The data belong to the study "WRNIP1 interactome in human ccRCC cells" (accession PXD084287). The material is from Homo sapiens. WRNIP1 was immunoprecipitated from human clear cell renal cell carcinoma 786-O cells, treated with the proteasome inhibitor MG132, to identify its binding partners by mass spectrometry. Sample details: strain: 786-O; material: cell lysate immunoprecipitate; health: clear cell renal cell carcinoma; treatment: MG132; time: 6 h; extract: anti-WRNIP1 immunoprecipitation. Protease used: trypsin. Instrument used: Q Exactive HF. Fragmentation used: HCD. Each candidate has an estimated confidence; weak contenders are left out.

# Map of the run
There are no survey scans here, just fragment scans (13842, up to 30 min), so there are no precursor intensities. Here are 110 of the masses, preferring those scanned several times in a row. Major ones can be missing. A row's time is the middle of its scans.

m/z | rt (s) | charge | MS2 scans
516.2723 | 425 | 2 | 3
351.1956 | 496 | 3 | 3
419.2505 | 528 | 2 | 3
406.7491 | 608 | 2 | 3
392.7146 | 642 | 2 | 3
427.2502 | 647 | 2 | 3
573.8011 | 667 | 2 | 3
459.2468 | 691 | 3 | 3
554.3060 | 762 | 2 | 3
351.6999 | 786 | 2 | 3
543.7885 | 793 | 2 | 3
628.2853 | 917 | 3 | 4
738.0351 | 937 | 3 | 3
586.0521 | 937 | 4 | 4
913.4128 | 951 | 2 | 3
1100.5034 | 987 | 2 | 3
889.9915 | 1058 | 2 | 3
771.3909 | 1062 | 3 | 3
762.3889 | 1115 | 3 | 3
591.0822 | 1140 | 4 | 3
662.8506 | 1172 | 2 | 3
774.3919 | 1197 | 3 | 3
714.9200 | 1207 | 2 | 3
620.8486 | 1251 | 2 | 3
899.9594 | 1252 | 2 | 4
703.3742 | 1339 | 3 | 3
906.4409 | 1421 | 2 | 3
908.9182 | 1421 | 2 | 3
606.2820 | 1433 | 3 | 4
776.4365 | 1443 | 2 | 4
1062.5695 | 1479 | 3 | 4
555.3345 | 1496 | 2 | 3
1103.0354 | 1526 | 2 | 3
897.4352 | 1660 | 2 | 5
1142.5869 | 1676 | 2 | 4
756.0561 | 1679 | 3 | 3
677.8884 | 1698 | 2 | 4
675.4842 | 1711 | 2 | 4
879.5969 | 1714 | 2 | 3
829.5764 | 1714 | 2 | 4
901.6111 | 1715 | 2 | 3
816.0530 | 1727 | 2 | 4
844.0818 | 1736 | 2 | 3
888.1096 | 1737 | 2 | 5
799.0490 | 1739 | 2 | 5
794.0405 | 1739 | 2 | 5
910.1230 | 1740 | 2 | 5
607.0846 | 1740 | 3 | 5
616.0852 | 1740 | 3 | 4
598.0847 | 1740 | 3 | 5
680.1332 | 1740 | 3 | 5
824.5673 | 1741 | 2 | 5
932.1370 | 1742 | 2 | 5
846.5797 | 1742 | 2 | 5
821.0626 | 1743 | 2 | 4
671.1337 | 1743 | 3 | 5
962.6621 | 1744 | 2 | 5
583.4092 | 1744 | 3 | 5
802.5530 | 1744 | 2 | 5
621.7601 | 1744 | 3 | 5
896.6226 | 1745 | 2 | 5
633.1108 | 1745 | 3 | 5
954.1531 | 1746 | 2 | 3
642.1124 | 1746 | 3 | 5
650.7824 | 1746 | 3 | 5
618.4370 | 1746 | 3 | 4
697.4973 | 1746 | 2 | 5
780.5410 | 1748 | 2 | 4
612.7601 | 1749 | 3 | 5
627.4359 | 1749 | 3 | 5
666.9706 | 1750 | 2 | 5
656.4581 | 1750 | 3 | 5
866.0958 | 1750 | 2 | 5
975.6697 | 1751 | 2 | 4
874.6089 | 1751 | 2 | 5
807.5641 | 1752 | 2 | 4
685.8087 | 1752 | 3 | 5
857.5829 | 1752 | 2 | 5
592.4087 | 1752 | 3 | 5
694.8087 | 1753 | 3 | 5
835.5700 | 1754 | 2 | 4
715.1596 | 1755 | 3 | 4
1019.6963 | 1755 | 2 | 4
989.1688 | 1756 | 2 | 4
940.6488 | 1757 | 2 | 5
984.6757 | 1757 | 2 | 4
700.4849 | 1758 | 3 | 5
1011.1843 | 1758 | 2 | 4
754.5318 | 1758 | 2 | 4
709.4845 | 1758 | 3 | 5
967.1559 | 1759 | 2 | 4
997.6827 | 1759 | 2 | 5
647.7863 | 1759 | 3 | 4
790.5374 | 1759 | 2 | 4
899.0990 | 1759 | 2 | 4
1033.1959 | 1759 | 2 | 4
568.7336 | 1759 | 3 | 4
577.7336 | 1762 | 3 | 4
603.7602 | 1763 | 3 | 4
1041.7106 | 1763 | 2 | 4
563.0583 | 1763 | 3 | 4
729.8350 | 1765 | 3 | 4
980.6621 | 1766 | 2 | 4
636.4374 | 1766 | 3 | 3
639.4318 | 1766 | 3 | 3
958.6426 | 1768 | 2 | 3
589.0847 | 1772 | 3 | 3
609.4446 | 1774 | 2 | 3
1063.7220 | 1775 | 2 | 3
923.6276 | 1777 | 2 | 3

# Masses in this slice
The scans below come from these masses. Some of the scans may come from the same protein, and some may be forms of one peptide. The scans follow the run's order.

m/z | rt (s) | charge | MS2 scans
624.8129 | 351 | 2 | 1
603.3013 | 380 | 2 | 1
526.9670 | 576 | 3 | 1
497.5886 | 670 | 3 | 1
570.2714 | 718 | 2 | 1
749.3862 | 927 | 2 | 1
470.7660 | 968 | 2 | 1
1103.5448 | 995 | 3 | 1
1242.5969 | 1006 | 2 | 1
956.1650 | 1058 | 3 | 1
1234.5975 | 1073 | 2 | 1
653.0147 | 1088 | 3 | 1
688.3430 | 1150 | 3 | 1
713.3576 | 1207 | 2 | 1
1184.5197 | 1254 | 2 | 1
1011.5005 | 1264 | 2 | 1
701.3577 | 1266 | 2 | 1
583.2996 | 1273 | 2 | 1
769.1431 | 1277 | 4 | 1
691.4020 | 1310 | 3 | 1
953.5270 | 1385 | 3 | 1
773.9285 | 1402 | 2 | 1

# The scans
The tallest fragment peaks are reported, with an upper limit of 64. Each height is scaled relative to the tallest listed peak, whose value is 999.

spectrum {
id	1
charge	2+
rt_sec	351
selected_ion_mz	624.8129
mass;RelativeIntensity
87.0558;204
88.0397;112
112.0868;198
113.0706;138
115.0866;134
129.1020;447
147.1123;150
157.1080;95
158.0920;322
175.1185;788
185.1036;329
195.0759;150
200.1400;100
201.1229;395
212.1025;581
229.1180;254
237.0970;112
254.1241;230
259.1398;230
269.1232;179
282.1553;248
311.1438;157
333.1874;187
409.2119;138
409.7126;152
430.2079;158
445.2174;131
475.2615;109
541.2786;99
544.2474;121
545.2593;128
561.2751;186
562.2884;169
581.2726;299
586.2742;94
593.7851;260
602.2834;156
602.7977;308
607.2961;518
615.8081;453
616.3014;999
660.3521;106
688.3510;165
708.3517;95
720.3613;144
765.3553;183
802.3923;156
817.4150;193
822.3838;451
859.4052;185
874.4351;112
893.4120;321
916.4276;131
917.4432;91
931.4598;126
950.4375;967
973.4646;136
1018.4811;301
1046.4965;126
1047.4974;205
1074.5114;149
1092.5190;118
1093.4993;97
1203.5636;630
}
Shortlist:
- NR(+28.03)GAGGFGGGGGTR	90%
Source protein: THO complex subunit 4 (ALYREF, Q86V81)
Labelled peaks: 175.1185: y1; 333.1874: y3; 561.2751: y7; 708.3517: y8; 765.3553: y9; 822.3838: y10; 893.4120: y11; 950.4375: y12; 541.2786: b6; 688.3510: b7; 802.3923: b9; 859.4052: b10; 430.2079: b10++; 916.4276: b11; 973.4646: b12; 1074.5114: b13; 157.1080: y1-H2O; 158.0920: y1-NH3; 259.1398: y2-NH3; 544.2474: y7-NH3; 282.1553: b2-NH3; 87.0558: a1; 660.3521: a7; 615.8081: precursor-H2O++; 616.3014: precursor-NH3++; 112.0868: R-NH3 immonium

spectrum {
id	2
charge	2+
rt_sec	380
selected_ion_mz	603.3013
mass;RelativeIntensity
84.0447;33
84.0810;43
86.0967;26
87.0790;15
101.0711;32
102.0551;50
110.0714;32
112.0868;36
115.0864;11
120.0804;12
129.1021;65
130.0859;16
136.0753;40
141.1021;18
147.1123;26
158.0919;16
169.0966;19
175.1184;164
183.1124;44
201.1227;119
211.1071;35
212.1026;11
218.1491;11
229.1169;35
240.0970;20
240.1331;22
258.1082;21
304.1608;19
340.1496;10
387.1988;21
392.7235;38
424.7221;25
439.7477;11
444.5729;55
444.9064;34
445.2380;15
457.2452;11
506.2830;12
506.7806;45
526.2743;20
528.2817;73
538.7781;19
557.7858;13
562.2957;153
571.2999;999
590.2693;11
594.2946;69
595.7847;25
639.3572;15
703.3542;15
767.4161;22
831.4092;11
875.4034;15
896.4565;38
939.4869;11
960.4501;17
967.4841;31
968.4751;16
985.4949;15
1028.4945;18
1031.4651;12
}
Shortlist:
- EVEQLRM(+15.99)ER	99%
Source protein: RNA-binding protein FXR1 (FXR1, P51114)
Labelled peaks: 175.1184: y1; 304.1608: y2; 424.7221: y6++; 538.7781: y8++; 229.1169: b2; 158.0919: y1-NH3; 387.1988: y3-CH4SO; 590.2693: y4-NH3; 703.3542: y5-NH3; 831.4092: y6-NH3; 392.7235: y6-CH4SO++; 960.4501: y7-NH3; 506.7806: y8-CH4SO++; 211.1071: b2-H2O; 340.1496: b3-H2O; 967.4841: b8-CH4SO; 102.0551: a1; 201.1227: a2; 571.2999: precursor-CH4SO++; 594.2946: precursor-H2O++; 84.0447: E-H2O immonium; 86.0967: L/I immonium; 101.0711: Q immonium; 112.0868: R-NH3 immonium

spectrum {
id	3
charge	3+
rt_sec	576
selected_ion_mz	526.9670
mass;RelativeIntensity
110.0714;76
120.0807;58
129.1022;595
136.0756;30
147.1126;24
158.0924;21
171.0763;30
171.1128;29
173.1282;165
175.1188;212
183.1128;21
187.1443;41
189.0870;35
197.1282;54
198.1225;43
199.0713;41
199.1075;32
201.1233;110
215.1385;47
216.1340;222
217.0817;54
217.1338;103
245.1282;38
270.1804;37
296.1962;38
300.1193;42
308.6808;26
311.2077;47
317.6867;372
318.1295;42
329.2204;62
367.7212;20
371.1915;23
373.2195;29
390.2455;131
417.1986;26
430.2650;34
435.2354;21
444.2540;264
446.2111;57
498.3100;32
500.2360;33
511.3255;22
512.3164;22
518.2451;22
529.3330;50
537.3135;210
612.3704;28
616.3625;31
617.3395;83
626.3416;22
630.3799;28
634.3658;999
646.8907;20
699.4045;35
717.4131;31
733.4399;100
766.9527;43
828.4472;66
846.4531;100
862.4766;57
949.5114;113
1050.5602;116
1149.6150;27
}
Shortlist:
- SKITVTSEVPFSKR	98%
Source protein: Large ribosomal subunit protein eL22 (RPL22, P35268)
Labelled peaks: 175.1188: y1; 390.2455: y3; 537.3135: y4; 634.3658: y5; 317.6867: y5++; 733.4399: y6; 862.4766: y7; 949.5114: y8; 1050.5602: y9; 1149.6150: y10; 216.1340: b2; 329.2204: b3; 430.2650: b4; 529.3330: b5; 630.3799: b6; 717.4131: b7; 846.4531: b8; 158.0924: y1-NH3; 373.2195: y3-NH3; 617.3395: y5-NH3; 308.6808: y5-H2O++; 198.1225: b2-H2O; 199.1075: b2-NH3; 311.2077: b3-H2O; 511.3255: b5-H2O; 612.3704: b6-H2O; 699.4045: b7-H2O; 828.4472: b8-H2O; 171.0763: int. TS-H2O; 173.1282: int. TV-CO; 183.1128: int. TV-H2O; 187.1443: int. IT-CO; 189.0870: int. TS; 197.1282: int. VP; 199.0713: int. SE-H2O; 201.1233: int. TV; 215.1385: int. IT; 217.0817: int. SE; 217.1338: int. PF-CO; 245.1282: int. PF; 300.1193: int. TSE-H2O; 318.1295: int. TSE; 417.1986: int. VTSE; 120.0807: F immonium

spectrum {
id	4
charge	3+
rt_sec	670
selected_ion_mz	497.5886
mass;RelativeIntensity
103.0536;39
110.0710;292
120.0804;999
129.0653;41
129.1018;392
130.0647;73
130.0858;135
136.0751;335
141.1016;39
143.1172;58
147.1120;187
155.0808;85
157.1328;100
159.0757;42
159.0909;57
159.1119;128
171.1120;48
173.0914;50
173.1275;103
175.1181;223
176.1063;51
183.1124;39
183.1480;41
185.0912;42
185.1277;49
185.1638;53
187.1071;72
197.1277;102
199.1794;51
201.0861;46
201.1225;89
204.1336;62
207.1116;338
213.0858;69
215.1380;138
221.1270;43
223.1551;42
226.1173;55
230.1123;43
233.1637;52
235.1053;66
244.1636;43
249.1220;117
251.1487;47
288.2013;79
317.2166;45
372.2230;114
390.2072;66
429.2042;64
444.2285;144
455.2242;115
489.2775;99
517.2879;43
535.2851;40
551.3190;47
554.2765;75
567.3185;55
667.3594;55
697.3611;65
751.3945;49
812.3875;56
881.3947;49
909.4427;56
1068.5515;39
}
Shortlist:
- HRFWTEVYPGAK	90%
Source protein: Ribosome biogenesis protein BMS1 homolog (BMS1, Q14692)
Labelled peaks: 147.1120: y1; 372.2230: y4; 535.2851: y5; 429.2042: b6++; 129.1018: y1-H2O; 130.0858: y1-NH3; 201.1225: y2-NH3; 226.1173: int. PGA; 110.0710: H immonium; 120.0804: F immonium; 136.0751: Y immonium; 159.0909: W immonium

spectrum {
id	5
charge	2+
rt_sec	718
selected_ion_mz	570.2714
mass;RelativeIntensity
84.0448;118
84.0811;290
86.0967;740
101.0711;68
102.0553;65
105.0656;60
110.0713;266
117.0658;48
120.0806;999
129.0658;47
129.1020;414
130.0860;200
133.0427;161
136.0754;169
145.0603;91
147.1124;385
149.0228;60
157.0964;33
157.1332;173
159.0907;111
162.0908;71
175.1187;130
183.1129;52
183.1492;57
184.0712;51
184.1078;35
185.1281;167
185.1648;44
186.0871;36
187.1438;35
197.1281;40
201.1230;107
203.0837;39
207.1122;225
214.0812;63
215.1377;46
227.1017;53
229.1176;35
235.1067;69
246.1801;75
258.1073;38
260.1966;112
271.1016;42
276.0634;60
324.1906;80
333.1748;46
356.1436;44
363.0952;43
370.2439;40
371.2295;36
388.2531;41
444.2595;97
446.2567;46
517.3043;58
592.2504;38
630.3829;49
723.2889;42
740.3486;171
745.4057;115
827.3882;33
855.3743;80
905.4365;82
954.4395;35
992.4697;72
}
Shortlist:
- FSC(+57.02)DIEQLK	99%
Source protein: SPATS2-like protein (SPATS2L, Q9NUQ6)
Labelled peaks: 147.1124: y1; 260.1966: y2; 388.2531: y3; 630.3829: y5; 745.4057: y6; 905.4365: y7; 992.4697: y8; 235.1067: b2; 129.1020: y1-H2O; 130.0860: y1-NH3; 370.2439: y3-H2O; 371.2295: y3-NH3; 207.1122: a2; 201.1230: int. DI-CO; 229.1176: int. DI; 258.1073: int. EQ; 276.0634: int. C(+57.02)D; 363.0952: int. SC(+57.02)D; 84.0448: E-H2O immonium; 84.0811: K-NH3 immonium; 86.0967: L/I immonium; 101.0711: Q immonium; 102.0553: E immonium; 120.0806: F immonium; 133.0427: C(cam) immonium

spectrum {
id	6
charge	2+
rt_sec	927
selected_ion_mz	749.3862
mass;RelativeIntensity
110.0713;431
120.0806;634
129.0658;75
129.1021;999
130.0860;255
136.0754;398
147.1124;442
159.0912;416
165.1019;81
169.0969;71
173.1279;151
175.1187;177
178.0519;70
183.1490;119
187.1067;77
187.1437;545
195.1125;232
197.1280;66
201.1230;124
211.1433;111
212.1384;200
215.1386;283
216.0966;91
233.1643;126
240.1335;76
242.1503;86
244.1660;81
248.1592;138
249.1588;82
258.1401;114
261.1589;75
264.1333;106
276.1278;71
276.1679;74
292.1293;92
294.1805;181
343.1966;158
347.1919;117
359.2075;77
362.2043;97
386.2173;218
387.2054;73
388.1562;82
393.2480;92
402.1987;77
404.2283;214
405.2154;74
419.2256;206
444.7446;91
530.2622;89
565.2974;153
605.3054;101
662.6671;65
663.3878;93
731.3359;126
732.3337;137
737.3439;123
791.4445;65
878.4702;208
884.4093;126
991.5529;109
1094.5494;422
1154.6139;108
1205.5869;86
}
Shortlist:
- KFQPLFGDFAAEK	90%
Source protein: Ribosome biogenesis regulatory protein homolog (RRS1, Q15050)
Labelled peaks: 147.1124: y1; 347.1919: y3; 565.2974: y5; 737.3439: y7; 884.4093: y8; 1094.5494: y10; 276.1679: b2; 404.2283: b3; 129.1021: y1-H2O; 130.0860: y1-NH3; 386.2173: b3-H2O; 387.2054: b3-NH3; 1205.5869: b11-NH3; 530.2622: int. PLFGD; 120.0806: F immonium

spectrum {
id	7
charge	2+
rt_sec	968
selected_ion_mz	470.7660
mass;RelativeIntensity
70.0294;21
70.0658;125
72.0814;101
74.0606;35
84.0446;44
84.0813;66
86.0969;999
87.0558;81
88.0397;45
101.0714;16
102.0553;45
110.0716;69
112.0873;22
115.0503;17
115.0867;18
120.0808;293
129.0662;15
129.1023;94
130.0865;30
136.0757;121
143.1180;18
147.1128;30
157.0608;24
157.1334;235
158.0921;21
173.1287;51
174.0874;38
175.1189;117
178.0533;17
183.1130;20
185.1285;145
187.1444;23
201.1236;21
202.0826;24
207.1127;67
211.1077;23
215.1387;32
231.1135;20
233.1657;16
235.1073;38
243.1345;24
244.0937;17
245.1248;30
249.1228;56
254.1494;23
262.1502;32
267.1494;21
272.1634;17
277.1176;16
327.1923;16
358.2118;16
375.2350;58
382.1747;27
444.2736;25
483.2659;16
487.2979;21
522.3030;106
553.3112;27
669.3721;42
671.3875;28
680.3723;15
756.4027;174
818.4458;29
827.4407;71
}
Shortlist:
- LASFFLSR	99%
Source protein: Proline-, glutamic acid- and leucine-rich protein 1 (PELP1, Q8IZL8)
Labelled peaks: 175.1189: y1; 262.1502: y2; 375.2350: y3; 522.3030: y4; 669.3721: y5; 756.4027: y6; 827.4407: y7; 185.1285: b2; 272.1634: b3; 158.0921: y1-NH3; 245.1248: y2-NH3; 358.2118: y3-NH3; 254.1494: b3-H2O; 157.1334: a2; 173.1287: int. LS-CO; 183.1130: int. LS-H2O; 201.1236: int. LS; 207.1127: int. SF-CO; 235.1073: int. SF; 382.1747: int. SFF; 86.0969: L/I immonium; 112.0873: R-NH3 immonium; 120.0808: F immonium

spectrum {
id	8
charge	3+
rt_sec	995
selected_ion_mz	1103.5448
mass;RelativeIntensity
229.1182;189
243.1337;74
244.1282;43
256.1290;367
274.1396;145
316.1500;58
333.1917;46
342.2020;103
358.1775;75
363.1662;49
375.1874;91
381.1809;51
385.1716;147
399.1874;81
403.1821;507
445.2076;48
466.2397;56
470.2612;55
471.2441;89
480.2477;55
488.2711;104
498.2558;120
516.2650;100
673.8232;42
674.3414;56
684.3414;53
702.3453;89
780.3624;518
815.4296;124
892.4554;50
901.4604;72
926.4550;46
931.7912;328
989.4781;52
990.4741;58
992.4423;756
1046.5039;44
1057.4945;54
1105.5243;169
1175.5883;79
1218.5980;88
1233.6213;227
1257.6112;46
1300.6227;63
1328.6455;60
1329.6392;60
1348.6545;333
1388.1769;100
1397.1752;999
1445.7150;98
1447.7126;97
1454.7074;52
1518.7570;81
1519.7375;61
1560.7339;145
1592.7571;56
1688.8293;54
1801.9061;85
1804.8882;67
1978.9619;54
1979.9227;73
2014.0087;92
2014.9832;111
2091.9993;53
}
Shortlist:
- SSVELPPYSGTVLC(+71.04)GTQAVDKLPDGQEYQR	70%
Source protein: Ubiquitin carboxyl-terminal hydrolase 10 (USP10, Q14694), if the peptide is right
Labelled peaks: 466.2397: y3; 780.3624: y6; 992.4423: y8; 1105.5243: y9; 1233.6213: y10; 1348.6545: y11; 1447.7126: y12; 1518.7570: y13; 1804.8882: y16; 2091.9993: y18; 1046.5039: y18++; 1218.5980: y22++; 1397.1752: y25++; 274.1396: b3; 403.1821: b4; 516.2650: b5; 1388.1769: y25-H2O++; 256.1290: b3-H2O; 385.1716: b4-H2O; 498.2558: b5-H2O; 375.1874: a4; 488.2711: a5; 229.1182: int. VE; 243.1337: int. EL; 244.1282: int. DK; 316.1500: int. SVE; 342.2020: int. VEL; 358.1775: int. PPY; 445.2076: int. PPYS

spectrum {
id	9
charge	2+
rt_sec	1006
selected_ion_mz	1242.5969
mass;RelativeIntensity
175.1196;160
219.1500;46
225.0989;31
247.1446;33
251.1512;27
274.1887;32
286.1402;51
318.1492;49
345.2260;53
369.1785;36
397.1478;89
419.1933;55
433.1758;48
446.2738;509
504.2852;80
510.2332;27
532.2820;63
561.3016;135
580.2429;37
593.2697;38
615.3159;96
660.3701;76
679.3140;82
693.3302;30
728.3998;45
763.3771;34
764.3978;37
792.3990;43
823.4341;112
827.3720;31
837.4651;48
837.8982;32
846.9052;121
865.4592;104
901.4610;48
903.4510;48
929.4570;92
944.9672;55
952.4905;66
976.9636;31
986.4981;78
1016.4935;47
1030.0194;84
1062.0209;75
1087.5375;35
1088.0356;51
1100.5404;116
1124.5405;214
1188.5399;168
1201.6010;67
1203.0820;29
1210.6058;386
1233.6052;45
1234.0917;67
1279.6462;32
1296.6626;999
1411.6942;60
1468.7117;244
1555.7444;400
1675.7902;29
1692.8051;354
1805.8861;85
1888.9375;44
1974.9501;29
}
Shortlist:
- FVDGLM(+15.99)IHSGDPVNYYVDTAVR	99%
Source protein: Small ribosomal subunit protein uS3 (RPS3, P23396)
Labelled peaks: 175.1196: y1; 274.1887: y2; 345.2260: y3; 446.2738: y4; 561.3016: y5; 660.3701: y6; 823.4341: y7; 986.4981: y8; 1100.5404: y9; 1296.6626: y11; 1411.6942: y12; 1468.7117: y13; 1555.7444: y14; 1692.8051: y15; 846.9052: y15++; 1805.8861: y16; 903.4510: y16++; 976.9636: y17++; 1062.0209: y19++; 247.1446: b2; 419.1933: b4; 532.2820: b5; 679.3140: b6; 792.3990: b7; 929.4570: b8; 1016.4935: b9; 1188.5399: b11; 1279.6462: y11-NH3; 1675.7902: y15-NH3; 837.8982: y15-H2O++; 1888.9375: y17-CH4SO; 944.9672: y17-CH4SO++; 1030.0194: y19-CH4SO++; 615.3159: b6-CH4SO; 728.3998: b7-CH4SO; 865.4592: b8-CH4SO; 952.4905: b9-CH4SO; 1124.5405: b11-CH4SO; 219.1500: a2; 504.2852: a5; 901.4610: a8; 1210.6058: precursor-CH4SO++; 1233.6052: precursor-H2O++; 1234.0917: precursor-NH3++; 225.0989: int. HS; 251.1512: int. IH; 286.1402: int. DGL; 318.1492: int. GLM(+15.99); 369.1785: int. GDPV; 397.1478: int. HSGD; 433.1758: int. DGLM(+15.99)

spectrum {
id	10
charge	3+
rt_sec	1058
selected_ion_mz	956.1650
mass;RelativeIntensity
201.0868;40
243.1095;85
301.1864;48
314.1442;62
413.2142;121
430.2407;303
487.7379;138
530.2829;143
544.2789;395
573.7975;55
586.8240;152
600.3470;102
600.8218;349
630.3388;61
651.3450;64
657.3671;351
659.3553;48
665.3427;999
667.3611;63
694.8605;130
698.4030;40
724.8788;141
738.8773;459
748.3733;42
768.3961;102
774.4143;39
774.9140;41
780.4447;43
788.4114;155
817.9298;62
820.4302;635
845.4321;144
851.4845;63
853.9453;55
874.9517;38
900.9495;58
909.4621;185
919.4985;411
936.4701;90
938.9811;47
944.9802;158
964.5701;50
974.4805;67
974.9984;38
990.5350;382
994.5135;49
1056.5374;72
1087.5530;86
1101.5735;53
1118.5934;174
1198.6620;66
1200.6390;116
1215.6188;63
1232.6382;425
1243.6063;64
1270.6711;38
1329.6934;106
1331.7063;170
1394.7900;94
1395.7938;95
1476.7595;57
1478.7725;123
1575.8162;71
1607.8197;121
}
Shortlist:
- MAGAGPAPGLPGAGGPVVPGPGAGIPGKSGEER via the M+1 peak	55%
- MLPPLIDPWDPGLTARDLLFRGGC(+57.02)R	5%
Different peptides fit this precursor.
Source protein: RNA-binding protein 42 (RBM42, Q9BTD8), if the peptide is right
Labelled peaks, assuming the first: 909.4621: y20++; 944.9802: y21++; 900.9495: y20-NH3++; 936.4701: y21-NH3++; 1087.5530: b14-H2O

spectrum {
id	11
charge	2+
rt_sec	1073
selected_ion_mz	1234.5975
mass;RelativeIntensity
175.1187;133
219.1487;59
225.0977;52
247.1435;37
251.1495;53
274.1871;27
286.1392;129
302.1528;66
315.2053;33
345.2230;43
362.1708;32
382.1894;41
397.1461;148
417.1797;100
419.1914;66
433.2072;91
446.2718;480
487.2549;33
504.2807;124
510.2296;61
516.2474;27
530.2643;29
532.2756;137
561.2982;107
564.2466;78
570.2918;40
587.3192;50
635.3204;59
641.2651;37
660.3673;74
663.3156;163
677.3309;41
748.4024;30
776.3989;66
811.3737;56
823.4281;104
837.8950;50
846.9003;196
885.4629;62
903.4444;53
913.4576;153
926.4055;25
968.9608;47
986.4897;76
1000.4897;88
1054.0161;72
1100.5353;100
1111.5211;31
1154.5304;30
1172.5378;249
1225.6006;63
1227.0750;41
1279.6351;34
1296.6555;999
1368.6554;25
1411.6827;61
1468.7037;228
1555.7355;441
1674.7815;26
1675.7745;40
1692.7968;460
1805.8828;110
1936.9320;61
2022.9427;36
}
Compared with scan 9, the neutral mass is about 16.00 Da lighter. Shared peaks include scan 9's y11, y12, y13, y14, y15, y15++, y16 and y16++. Shifted by that mass: that scan's b6 to 663.3156, b7 to 776.3989, b8 to 913.4576, b9 to 1000.4897, b11 to 1172.5378.
Shortlist:
- FVDGLMIHSGDPVNYYVDTAVR	99%
Source protein: Small ribosomal subunit protein uS3 (RPS3, P23396)
Labelled peaks: 175.1187: y1; 274.1871: y2; 345.2230: y3; 446.2718: y4; 561.2982: y5; 660.3673: y6; 823.4281: y7; 986.4897: y8; 1100.5353: y9; 1296.6555: y11; 1411.6827: y12; 1468.7037: y13; 1555.7355: y14; 1692.7968: y15; 846.9003: y15++; 1805.8828: y16; 903.4444: y16++; 1936.9320: y17; 968.9608: y17++; 1054.0161: y19++; 1111.5211: y20++; 247.1435: b2; 362.1708: b3; 419.1914: b4; 532.2756: b5; 663.3156: b6; 776.3989: b7; 913.4576: b8; 1000.4897: b9; 1172.5378: b11; 1368.6554: b13; 1279.6351: y11-NH3; 1674.7815: y15-H2O; 1675.7745: y15-NH3; 837.8950: y15-H2O++; 1154.5304: b11-H2O; 219.1487: a2; 504.2807: a5; 635.3204: a6; 748.4024: a7; 885.4629: a8; 1225.6006: precursor-H2O++; 225.0977: int. HS; 251.1495: int. IH; 286.1392: int. DGL; 302.1528: int. GLM; 382.1894: int. MIH; 397.1461: int. HSGD; 417.1797: int. DGLM

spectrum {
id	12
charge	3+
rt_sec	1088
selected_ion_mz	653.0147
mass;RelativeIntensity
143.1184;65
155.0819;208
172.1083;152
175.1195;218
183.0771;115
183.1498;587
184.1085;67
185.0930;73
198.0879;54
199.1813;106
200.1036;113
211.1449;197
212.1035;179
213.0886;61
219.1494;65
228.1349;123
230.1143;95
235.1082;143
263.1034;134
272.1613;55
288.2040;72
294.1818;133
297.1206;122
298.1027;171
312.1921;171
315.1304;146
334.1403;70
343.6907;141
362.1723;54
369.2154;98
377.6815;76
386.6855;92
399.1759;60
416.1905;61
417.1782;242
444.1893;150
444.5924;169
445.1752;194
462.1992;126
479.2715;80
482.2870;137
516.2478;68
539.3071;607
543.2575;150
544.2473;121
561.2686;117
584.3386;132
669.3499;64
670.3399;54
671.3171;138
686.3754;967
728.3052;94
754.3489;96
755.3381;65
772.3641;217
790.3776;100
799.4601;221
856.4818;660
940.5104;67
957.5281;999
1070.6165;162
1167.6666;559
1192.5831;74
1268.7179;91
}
Shortlist:
- QADFVQTPITGIFGGHIR	99%
Source protein: Ubiquitin carboxyl-terminal hydrolase 10 (USP10, Q14694)
Labelled peaks: 175.1195: y1; 288.2040: y2; 482.2870: y4; 539.3071: y5; 686.3754: y6; 343.6907: y6++; 799.4601: y7; 856.4818: y8; 957.5281: y9; 479.2715: y9++; 1070.6165: y10; 1167.6666: y11; 584.3386: y11++; 1268.7179: y12; 200.1036: b2; 315.1304: b3; 462.1992: b4; 561.2686: b5; 790.3776: b7; 669.3499: y6-NH3; 940.5104: y9-NH3; 183.0771: b2-NH3; 297.1206: b3-H2O; 298.1027: b3-NH3; 444.1893: b4-H2O; 445.1752: b4-NH3; 543.2575: b5-H2O; 544.2473: b5-NH3; 671.3171: b6-H2O; 772.3641: b7-H2O; 172.1083: a2; 183.1498: int. PI-CO; 211.1449: int. PI; 212.1035: int. QT-H2O; 228.1349: int. VQ; 230.1143: int. QT; 235.1082: int. DF-CO; 263.1034: int. DF; 272.1613: int. ITG; 294.1818: int. TPI-H2O; 312.1921: int. TPI; 334.1403: int. ADF; 362.1723: int. DFV; 369.2154: int. PITG; 399.1759: int. FGGH

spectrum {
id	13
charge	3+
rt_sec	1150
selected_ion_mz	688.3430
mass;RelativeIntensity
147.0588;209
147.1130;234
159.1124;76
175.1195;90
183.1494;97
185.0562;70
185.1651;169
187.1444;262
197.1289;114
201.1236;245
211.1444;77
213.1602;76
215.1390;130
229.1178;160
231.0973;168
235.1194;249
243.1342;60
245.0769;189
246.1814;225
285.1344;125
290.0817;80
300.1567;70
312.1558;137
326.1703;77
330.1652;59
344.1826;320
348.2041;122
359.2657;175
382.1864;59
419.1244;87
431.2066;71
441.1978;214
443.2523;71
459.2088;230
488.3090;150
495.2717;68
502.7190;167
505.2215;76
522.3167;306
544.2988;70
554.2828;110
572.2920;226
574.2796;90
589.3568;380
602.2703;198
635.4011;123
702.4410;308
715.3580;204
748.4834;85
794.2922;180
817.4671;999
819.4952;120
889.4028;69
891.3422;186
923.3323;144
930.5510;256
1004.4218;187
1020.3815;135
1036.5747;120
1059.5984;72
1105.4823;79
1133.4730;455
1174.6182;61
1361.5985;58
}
Shortlist:
- IPHFGYC(+71.04)DEIDLTELVK	90%
Source protein: Lipoamide acyltransferase component of branched-chain alpha-keto acid dehydrogenase complex, mitochondrial (DBT, P11182)
Labelled peaks: 147.1130: y1; 246.1814: y2; 359.2657: y3; 488.3090: y4; 589.3568: y5; 702.4410: y6; 817.4671: y7; 930.5510: y8; 1059.5984: y9; 1174.6182: y10; 211.1444: b2; 348.2041: b3; 495.2717: b4; 715.3580: b6; 889.4028: b7; 1004.4218: b8; 502.7190: b8++; 1133.4730: b9; 183.1494: a2; 1105.4823: a9; 185.1651: int. LV-CO; 187.1444: int. LT-CO; 197.1289: int. LT-H2O; 201.1236: int. ID-CO; 213.1602: int. LV; 215.1390: int. LT; 229.1178: int. ID; 231.0973: int. TE; 235.1194: int. PH; 243.1342: int. EI; 245.0769: int. DE; 285.1344: int. HF; 290.0817: int. C(+71.04)D; 312.1558: int. DLT-H2O; 326.1703: int. LTE-H2O; 330.1652: int. DLT; 344.1826: int. LTE; 382.1864: int. PHF; 419.1244: int. C(+71.04)DE; 443.2523: int. IDLT; 459.2088: int. DLTE; 505.2215: int. HFGY; 602.2703: int. PHFGY

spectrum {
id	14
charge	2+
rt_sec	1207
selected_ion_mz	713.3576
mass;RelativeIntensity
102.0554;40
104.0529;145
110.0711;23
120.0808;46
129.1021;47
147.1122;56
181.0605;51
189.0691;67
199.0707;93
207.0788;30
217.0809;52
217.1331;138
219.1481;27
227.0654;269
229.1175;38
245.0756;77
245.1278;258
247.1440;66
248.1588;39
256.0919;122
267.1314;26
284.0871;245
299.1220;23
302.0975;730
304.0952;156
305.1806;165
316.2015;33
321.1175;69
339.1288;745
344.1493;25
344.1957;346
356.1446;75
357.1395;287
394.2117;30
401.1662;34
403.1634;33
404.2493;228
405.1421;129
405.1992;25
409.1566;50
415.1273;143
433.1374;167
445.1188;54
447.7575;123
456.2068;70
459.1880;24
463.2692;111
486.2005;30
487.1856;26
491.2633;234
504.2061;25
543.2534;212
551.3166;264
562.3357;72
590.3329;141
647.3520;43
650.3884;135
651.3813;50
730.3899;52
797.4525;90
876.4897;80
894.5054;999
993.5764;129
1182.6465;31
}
Shortlist:
- EDGMVPFVFVGTK	99%
Source protein: RNA-binding protein FXR1 (FXR1, P51114)
Labelled peaks: 147.1122: y1; 248.1588: y2; 305.1806: y3; 404.2493: y4; 551.3166: y5; 650.3884: y6; 797.4525: y7; 894.5054: y8; 447.7575: y8++; 993.5764: y9; 245.0756: b2; 302.0975: b3; 433.1374: b4; 129.1021: y1-H2O; 876.4897: y8-H2O; 227.0654: b2-H2O; 284.0871: b3-H2O; 415.1273: b4-H2O; 102.0554: a1; 217.0809: a2; 405.1421: a4; 189.0691: int. GM; 217.1331: int. PF-CO; 219.1481: int. FV-CO; 245.1278: int. PF; 247.1440: int. FV; 304.0952: int. DGM; 344.1957: int. VPF; 394.2117: int. FVF; 403.1634: int. DGMV; 491.2633: int. PFVF; 590.3329: int. PFVFV; 647.3520: int. PFVFVG; 104.0529: M immonium; 120.0808: F immonium

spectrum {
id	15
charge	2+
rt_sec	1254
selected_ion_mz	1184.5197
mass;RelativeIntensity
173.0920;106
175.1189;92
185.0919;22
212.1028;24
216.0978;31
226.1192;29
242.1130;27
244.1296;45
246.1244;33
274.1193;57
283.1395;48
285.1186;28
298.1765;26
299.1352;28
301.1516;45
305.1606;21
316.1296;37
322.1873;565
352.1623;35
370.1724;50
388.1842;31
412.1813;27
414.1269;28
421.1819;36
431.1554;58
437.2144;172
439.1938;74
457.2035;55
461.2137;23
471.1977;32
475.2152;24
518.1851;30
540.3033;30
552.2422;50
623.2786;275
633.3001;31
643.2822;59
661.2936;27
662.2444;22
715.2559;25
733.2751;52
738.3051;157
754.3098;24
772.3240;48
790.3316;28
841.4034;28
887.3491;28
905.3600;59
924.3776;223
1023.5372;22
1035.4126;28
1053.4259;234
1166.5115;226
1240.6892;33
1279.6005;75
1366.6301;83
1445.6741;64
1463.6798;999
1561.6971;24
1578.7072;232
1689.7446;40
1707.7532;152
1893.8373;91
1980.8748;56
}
Shortlist:
- TAAGSSWEDPSLLEWDADDFR	99%
Source protein: RNA-binding protein 42 (RBM42, Q9BTD8)
Labelled peaks: 175.1189: y1; 322.1873: y2; 437.2144: y3; 552.2422: y4; 623.2786: y5; 738.3051: y6; 924.3776: y7; 1053.4259: y8; 1166.5115: y9; 1279.6005: y10; 1366.6301: y11; 1463.6798: y12; 1578.7072: y13; 1707.7532: y14; 1893.8373: y15; 1980.8748: y16; 173.0920: b2; 244.1296: b3; 301.1516: b4; 388.1842: b5; 475.2152: b6; 661.2936: b7; 790.3316: b8; 905.3600: b9; 305.1606: y2-NH3; 1035.4126: y8-H2O; 1445.6741: y12-H2O; 1689.7446: y14-H2O; 226.1192: b3-H2O; 283.1395: b4-H2O; 370.1724: b5-H2O; 457.2035: b6-H2O; 643.2822: b7-H2O; 772.3240: b8-H2O; 887.3491: b9-H2O; 633.3001: a7; 185.0919: int. PS; 216.0978: int. AGS; 246.1244: int. SW-CO; 274.1193: int. SW; 298.1765: int. PSL; 316.1296: int. WE; 431.1554: int. WED; 518.1851: int. SWED; 540.3033: int. PSLLE

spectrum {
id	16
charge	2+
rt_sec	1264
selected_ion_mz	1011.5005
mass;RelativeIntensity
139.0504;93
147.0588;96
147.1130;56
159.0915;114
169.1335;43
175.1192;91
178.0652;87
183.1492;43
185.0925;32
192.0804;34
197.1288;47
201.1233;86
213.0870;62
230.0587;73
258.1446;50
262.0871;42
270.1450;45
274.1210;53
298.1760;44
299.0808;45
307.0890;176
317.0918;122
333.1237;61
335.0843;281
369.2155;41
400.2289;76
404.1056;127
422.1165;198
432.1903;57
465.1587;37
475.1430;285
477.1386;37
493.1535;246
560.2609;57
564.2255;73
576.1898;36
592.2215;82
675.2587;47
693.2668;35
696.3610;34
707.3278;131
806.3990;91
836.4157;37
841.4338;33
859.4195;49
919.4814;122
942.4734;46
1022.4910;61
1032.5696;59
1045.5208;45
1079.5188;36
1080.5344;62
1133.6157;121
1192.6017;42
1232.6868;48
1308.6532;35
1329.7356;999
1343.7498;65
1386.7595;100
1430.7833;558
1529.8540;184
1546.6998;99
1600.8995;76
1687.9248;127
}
Shortlist:
- C(+71.04)C(+57.02)SAVTPVTILVFC(+57.02)GPAR	90%
Source protein: 3'-5' RNA helicase YTHDC2 (YTHDC2, Q9H6S0)
Labelled peaks: 175.1192: y1; 400.2289: y4; 560.2609: y5; 707.3278: y6; 806.3990: y7; 919.4814: y8; 1032.5696: y9; 1133.6157: y10; 1232.6868: y11; 1329.7356: y12; 1430.7833: y13; 1529.8540: y14; 1600.8995: y15; 1687.9248: y16; 335.0843: b2; 422.1165: b3; 493.1535: b4; 592.2215: b5; 693.2668: b6; 404.1056: b3-H2O; 475.1430: b4-H2O; 675.2587: b6-H2O; 147.0588: a1; 307.0890: a2; 465.1587: a4; 564.2255: a5; 169.1335: int. PV-CO; 197.1288: int. PV; 201.1233: int. VT; 258.1446: int. SAV; 298.1760: int. VTP; 369.2155: int. AVTP

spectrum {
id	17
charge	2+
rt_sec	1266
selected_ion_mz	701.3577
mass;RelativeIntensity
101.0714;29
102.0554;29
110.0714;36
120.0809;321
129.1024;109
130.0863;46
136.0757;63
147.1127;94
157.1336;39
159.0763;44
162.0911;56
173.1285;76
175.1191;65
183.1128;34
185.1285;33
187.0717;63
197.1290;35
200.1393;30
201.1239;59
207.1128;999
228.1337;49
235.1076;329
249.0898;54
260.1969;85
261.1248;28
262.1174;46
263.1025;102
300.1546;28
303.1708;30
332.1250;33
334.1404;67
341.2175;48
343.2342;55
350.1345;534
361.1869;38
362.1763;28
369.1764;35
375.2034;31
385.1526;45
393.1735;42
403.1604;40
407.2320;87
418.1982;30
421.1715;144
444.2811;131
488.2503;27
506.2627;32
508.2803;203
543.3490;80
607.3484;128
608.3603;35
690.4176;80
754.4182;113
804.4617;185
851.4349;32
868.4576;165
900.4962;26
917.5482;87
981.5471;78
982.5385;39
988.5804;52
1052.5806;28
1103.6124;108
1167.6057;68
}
Shortlist:
- SFDALNFVTM(+15.99)LK	99%
Source protein: 3'-5' RNA helicase YTHDC2 (YTHDC2, Q9H6S0)
Labelled peaks: 147.1127: y1; 260.1969: y2; 407.2320: y3; 508.2803: y4; 607.3484: y5; 754.4182: y6; 868.4576: y7; 981.5471: y8; 1052.5806: y9; 1167.6057: y10; 235.1076: b2; 350.1345: b3; 421.1715: b4; 129.1024: y1-H2O; 130.0863: y1-NH3; 343.2342: y3-CH4SO; 444.2811: y4-CH4SO; 543.3490: y5-CH4SO; 690.4176: y6-CH4SO; 804.4617: y7-CH4SO; 851.4349: y7-NH3; 917.5482: y8-CH4SO; 988.5804: y9-CH4SO; 1103.6124: y10-CH4SO; 332.1250: b3-H2O; 403.1604: b4-H2O; 207.1128: a2; 393.1735: a4; 157.1336: int. AL-CO; 159.0763: int. DA-CO; 173.1285: int. VT-CO; 183.1128: int. VT-H2O; 185.1285: int. AL; 187.0717: int. DA; 200.1393: int. LN-CO; 201.1239: int. VT; 228.1337: int. LN; 249.0898: int. TM(+15.99); 261.1248: int. M(+15.99)L; 262.1174: int. NF; 263.1025: int. FD; 300.1546: int. DAL; 334.1404: int. FDA; 361.1869: int. NFV; 362.1763: int. TM(+15.99)L; 375.2034: int. LNF; 120.0809: F immonium

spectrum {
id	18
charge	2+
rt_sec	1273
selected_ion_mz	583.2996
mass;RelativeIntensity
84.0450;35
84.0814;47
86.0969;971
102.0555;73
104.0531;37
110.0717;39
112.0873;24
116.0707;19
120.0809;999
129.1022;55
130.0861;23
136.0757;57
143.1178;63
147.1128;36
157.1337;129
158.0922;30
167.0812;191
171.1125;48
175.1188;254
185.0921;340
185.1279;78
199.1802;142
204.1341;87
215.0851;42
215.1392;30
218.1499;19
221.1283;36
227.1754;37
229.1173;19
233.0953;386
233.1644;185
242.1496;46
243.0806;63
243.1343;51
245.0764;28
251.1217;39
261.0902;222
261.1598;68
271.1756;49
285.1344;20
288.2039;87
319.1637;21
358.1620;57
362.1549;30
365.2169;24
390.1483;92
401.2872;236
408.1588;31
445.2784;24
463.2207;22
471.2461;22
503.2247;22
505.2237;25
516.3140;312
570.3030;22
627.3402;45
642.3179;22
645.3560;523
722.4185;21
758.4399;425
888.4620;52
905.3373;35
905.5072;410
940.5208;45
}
Shortlist:
- EMFLEDILR	99%
Source protein: 3'-5' RNA helicase YTHDC2 (YTHDC2, Q9H6S0)
Labelled peaks: 175.1188: y1; 288.2039: y2; 401.2872: y3; 516.3140: y4; 645.3560: y5; 758.4399: y6; 905.5072: y7; 261.0902: b2; 408.1588: b3; 158.0922: y1-NH3; 271.1756: y2-NH3; 627.3402: y5-H2O; 243.0806: b2-H2O; 390.1483: b3-H2O; 102.0555: a1; 233.0953: a2; 199.1802: int. IL-CO; 215.1392: int. LE-CO; 227.1754: int. IL; 229.1173: int. DI; 233.1644: int. FL-CO; 243.1343: int. LE; 245.0764: int. ED; 261.1598: int. FL; 358.1620: int. LED; 471.2461: int. LEDI; 84.0450: E-H2O immonium; 86.0969: L/I immonium; 104.0531: M immonium; 112.0873: R-NH3 immonium; 120.0809: F immonium

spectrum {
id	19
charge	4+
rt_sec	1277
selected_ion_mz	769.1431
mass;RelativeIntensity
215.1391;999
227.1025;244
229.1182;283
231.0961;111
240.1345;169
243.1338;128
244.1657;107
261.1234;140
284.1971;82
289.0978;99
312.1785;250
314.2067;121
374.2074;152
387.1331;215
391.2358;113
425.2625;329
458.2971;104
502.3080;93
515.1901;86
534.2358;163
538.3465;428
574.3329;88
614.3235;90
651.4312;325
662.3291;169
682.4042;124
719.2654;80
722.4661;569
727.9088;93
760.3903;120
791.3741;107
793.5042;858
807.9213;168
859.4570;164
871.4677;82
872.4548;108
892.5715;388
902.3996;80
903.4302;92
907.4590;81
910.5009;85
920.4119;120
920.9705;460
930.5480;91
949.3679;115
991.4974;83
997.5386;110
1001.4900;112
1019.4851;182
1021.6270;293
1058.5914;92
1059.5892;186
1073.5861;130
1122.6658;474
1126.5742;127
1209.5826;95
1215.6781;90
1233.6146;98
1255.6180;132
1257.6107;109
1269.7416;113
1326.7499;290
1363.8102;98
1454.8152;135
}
Shortlist:
- TLVEEKPYLC(+57.02)PEC(+57.02)GAGFTEVAALLLHR	99%
Source protein: Zinc finger protein 629 (ZNF629, Q9UEG4)
Labelled peaks: 312.1785: y2; 425.2625: y3; 538.3465: y4; 651.4312: y5; 722.4661: y6; 793.5042: y7; 892.5715: y8; 1021.6270: y9; 1122.6658: y10; 1269.7416: y11; 1326.7499: y12; 1454.8152: y14; 727.9088: y14++; 807.9213: y15++; 872.4548: y16++; 920.9705: y17++; 614.3235: y17+++; 991.4974: y26+++; 215.1391: b2; 314.2067: b3; 1073.5861: b9; 1233.6146: b10; 502.3080: y9-H2O++; 227.1025: int. PE; 229.1182: int. VE; 231.0961: int. TE; 261.1234: int. PY; 289.0978: int. C(+57.02)GA; 374.2074: int. PYL; 387.1331: int. C(+57.02)PE; 515.1901: int. PEC(+57.02)GA; 534.2358: int. PYLC(+57.02)
Probably mixed in: GLLEESSFATLFPK (2+, m/z 769.91): 244.1657: y2; 284.1971: b3; 391.2358: y3; 910.5009: y8; 997.5386: y9; 1126.5742: y10; 1255.6180: y11

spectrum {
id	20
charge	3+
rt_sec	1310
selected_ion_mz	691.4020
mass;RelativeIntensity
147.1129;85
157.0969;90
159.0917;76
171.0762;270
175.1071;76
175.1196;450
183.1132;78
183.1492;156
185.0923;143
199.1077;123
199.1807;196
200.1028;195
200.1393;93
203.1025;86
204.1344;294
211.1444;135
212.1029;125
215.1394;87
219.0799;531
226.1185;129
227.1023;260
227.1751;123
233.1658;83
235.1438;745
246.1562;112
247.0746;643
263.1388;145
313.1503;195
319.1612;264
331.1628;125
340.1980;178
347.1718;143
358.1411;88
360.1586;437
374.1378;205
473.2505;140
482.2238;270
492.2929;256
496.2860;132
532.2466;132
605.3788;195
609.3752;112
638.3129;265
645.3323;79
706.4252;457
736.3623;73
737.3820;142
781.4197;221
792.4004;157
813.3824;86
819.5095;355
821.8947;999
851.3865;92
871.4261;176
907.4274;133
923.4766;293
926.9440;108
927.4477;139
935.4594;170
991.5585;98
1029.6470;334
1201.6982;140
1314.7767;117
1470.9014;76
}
Shortlist:
- YVPNKGVIGDPLLTLFVAR	99%
Source protein: U11/U12 small nuclear ribonucleoprotein 35 kDa protein (SNRNP35, Q16560)
Labelled peaks: 175.1196: y1; 246.1562: y2; 492.2929: y4; 605.3788: y5; 706.4252: y6; 819.5095: y7; 1029.6470: y9; 1201.6982: y11; 1314.7767: y12; 263.1388: b2; 235.1438: a2; 340.1980: int. PNK; 496.2860: int. PNKGV; 609.3752: int. PNKGVI

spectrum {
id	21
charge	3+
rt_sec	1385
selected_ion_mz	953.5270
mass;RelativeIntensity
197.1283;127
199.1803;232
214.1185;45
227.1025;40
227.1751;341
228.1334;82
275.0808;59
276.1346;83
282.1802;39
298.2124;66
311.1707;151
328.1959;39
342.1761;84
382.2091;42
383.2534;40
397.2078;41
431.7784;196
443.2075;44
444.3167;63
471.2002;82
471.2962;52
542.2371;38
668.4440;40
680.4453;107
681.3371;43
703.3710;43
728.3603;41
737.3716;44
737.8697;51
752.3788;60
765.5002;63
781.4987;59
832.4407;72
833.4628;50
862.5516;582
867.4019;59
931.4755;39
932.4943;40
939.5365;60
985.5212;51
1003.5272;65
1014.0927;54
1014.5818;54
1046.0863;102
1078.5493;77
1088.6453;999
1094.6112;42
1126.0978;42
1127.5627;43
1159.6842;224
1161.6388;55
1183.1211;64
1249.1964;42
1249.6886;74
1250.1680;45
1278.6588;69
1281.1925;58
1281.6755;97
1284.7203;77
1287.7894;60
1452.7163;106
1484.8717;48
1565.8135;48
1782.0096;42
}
Shortlist:
- LLAPVNC(+57.02)PIADFLM(+15.99)KAPEPPPALIVR	90%
Source protein: 3'-5' RNA helicase YTHDC2 (YTHDC2, Q9H6S0)
Labelled peaks: 668.4440: y6; 765.5002: y7; 383.2534: y7++; 862.5516: y8; 431.7784: y8++; 1088.6453: y10; 1159.6842: y11; 1287.7894: y12; 1046.0863: y19++; 1126.0978: y20++; 1183.1211: y21++; 1281.1925: y23++; 227.1751: b2; 298.2124: b3; 1014.0927: y19-CH4SO++; 199.1803: a2; 197.1283: int. PV; 214.1185: int. VN; 227.1025: int. PE; 275.0808: int. NC(+57.02); 282.1802: int. LAP; 311.1707: int. PVN; 382.2091: int. APVN; 397.2078: int. PIAD; 471.2002: int. PVNC(+57.02); 681.3371: int. PVNC(+57.02)PI

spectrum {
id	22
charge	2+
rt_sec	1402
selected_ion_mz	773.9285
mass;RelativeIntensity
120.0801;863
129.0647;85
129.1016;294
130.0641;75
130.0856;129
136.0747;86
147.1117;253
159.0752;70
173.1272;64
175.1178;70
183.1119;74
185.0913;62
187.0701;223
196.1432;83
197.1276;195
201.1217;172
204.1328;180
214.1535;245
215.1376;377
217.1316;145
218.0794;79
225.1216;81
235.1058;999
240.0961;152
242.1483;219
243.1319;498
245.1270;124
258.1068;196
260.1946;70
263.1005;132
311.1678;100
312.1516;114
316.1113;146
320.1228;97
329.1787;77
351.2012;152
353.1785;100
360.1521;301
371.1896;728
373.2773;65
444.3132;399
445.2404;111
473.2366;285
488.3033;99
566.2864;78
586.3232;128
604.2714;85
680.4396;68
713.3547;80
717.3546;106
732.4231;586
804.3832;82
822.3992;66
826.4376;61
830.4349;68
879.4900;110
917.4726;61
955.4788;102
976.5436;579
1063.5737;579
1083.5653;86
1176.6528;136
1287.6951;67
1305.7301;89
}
Shortlist:
- LEQISPFPFDLIK	99%
Source protein: 2-oxoglutarate dehydrogenase-like, mitochondrial (OGDHL, Q9ULD0)
Labelled peaks: 147.1117: y1; 260.1946: y2; 373.2773: y3; 488.3033: y4; 732.4231: y6; 879.4900: y7; 976.5436: y8; 1063.5737: y9; 1176.6528: y10; 243.1319: b2; 371.1896: b3; 129.1016: y1-H2O; 130.0856: y1-NH3; 1287.6951: y11-NH3; 225.1216: b2-H2O; 353.1785: b3-H2O; 215.1376: a2; 173.1272: int. IS-CO; 183.1119: int. IS-H2O; 185.0913: int. SP; 201.1217: int. IS; 214.1535: int. QI-CO; 217.1316: int. PF-CO; 235.1058: int. FD-CO; 240.0961: int. EQ-H2O; 242.1483: int. QI; 245.1270: int. PF; 258.1068: int. EQ; 263.1005: int. FD; 311.1678: int. QIS-H2O; 329.1787: int. QIS; 360.1521: int. PFD; 445.2404: int. ISPF; 473.2366: int. PFDL; 604.2714: int. PFPFD; 717.3546: int. PFPFDL; 120.0801: F immonium

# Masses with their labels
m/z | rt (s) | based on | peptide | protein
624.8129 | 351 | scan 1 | NR(+28.03)GAGGFGGGGGTR | ALYREF
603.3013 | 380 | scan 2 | EVEQLRM(+15.99)ER | FXR1
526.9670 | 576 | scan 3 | SKITVTSEVPFSKR | RPL22
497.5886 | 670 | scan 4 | HRFWTEVYPGAK | BMS1
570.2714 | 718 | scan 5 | FSC(+57.02)DIEQLK | SPATS2L
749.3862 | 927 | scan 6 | KFQPLFGDFAAEK | RRS1
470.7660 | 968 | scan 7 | LASFFLSR | PELP1
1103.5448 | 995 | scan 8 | SSVELPPYSGTVLC(+71.04)GTQAVDKLPDGQEYQR (uncertain) | USP10, if the peptide is right
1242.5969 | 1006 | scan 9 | FVDGLM(+15.99)IHSGDPVNYYVDTAVR | RPS3
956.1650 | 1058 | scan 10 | MAGAGPAPGLPGAGGPVVPGPGAGIPGKSGEER via the M+1 peak (uncertain) | RBM42, if the peptide is right
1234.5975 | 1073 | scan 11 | FVDGLMIHSGDPVNYYVDTAVR | RPS3
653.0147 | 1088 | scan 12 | QADFVQTPITGIFGGHIR | USP10
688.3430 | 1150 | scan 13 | IPHFGYC(+71.04)DEIDLTELVK | DBT
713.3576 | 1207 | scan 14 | EDGMVPFVFVGTK | FXR1
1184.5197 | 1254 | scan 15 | TAAGSSWEDPSLLEWDADDFR | RBM42
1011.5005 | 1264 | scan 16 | C(+71.04)C(+57.02)SAVTPVTILVFC(+57.02)GPAR | YTHDC2
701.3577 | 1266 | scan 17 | SFDALNFVTM(+15.99)LK | YTHDC2
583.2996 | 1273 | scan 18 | EMFLEDILR | YTHDC2
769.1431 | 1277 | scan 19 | TLVEEKPYLC(+57.02)PEC(+57.02)GAGFTEVAALLLHR | ZNF629
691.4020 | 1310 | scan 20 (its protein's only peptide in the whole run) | YVPNKGVIGDPLLTLFVAR | SNRNP35 (rests on one peptide)
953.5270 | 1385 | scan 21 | LLAPVNC(+57.02)PIADFLM(+15.99)KAPEPPPALIVR | YTHDC2
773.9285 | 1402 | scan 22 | LEQISPFPFDLIK | OGDHL

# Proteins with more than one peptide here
- Scans 2 and 14: 2 peptides of RNA-binding protein FXR1 (FXR1, P51114). These scans cover residues 329-341 and 360-368 of its 621 residues.
- Scans 16, 17, 18 and 21: 4 peptides of 3'-5' RNA helicase YTHDC2 (YTHDC2, Q9H6S0). These scans cover residues 377-385, 713-724, 782-807 and 1051-1068 of its 1430 residues.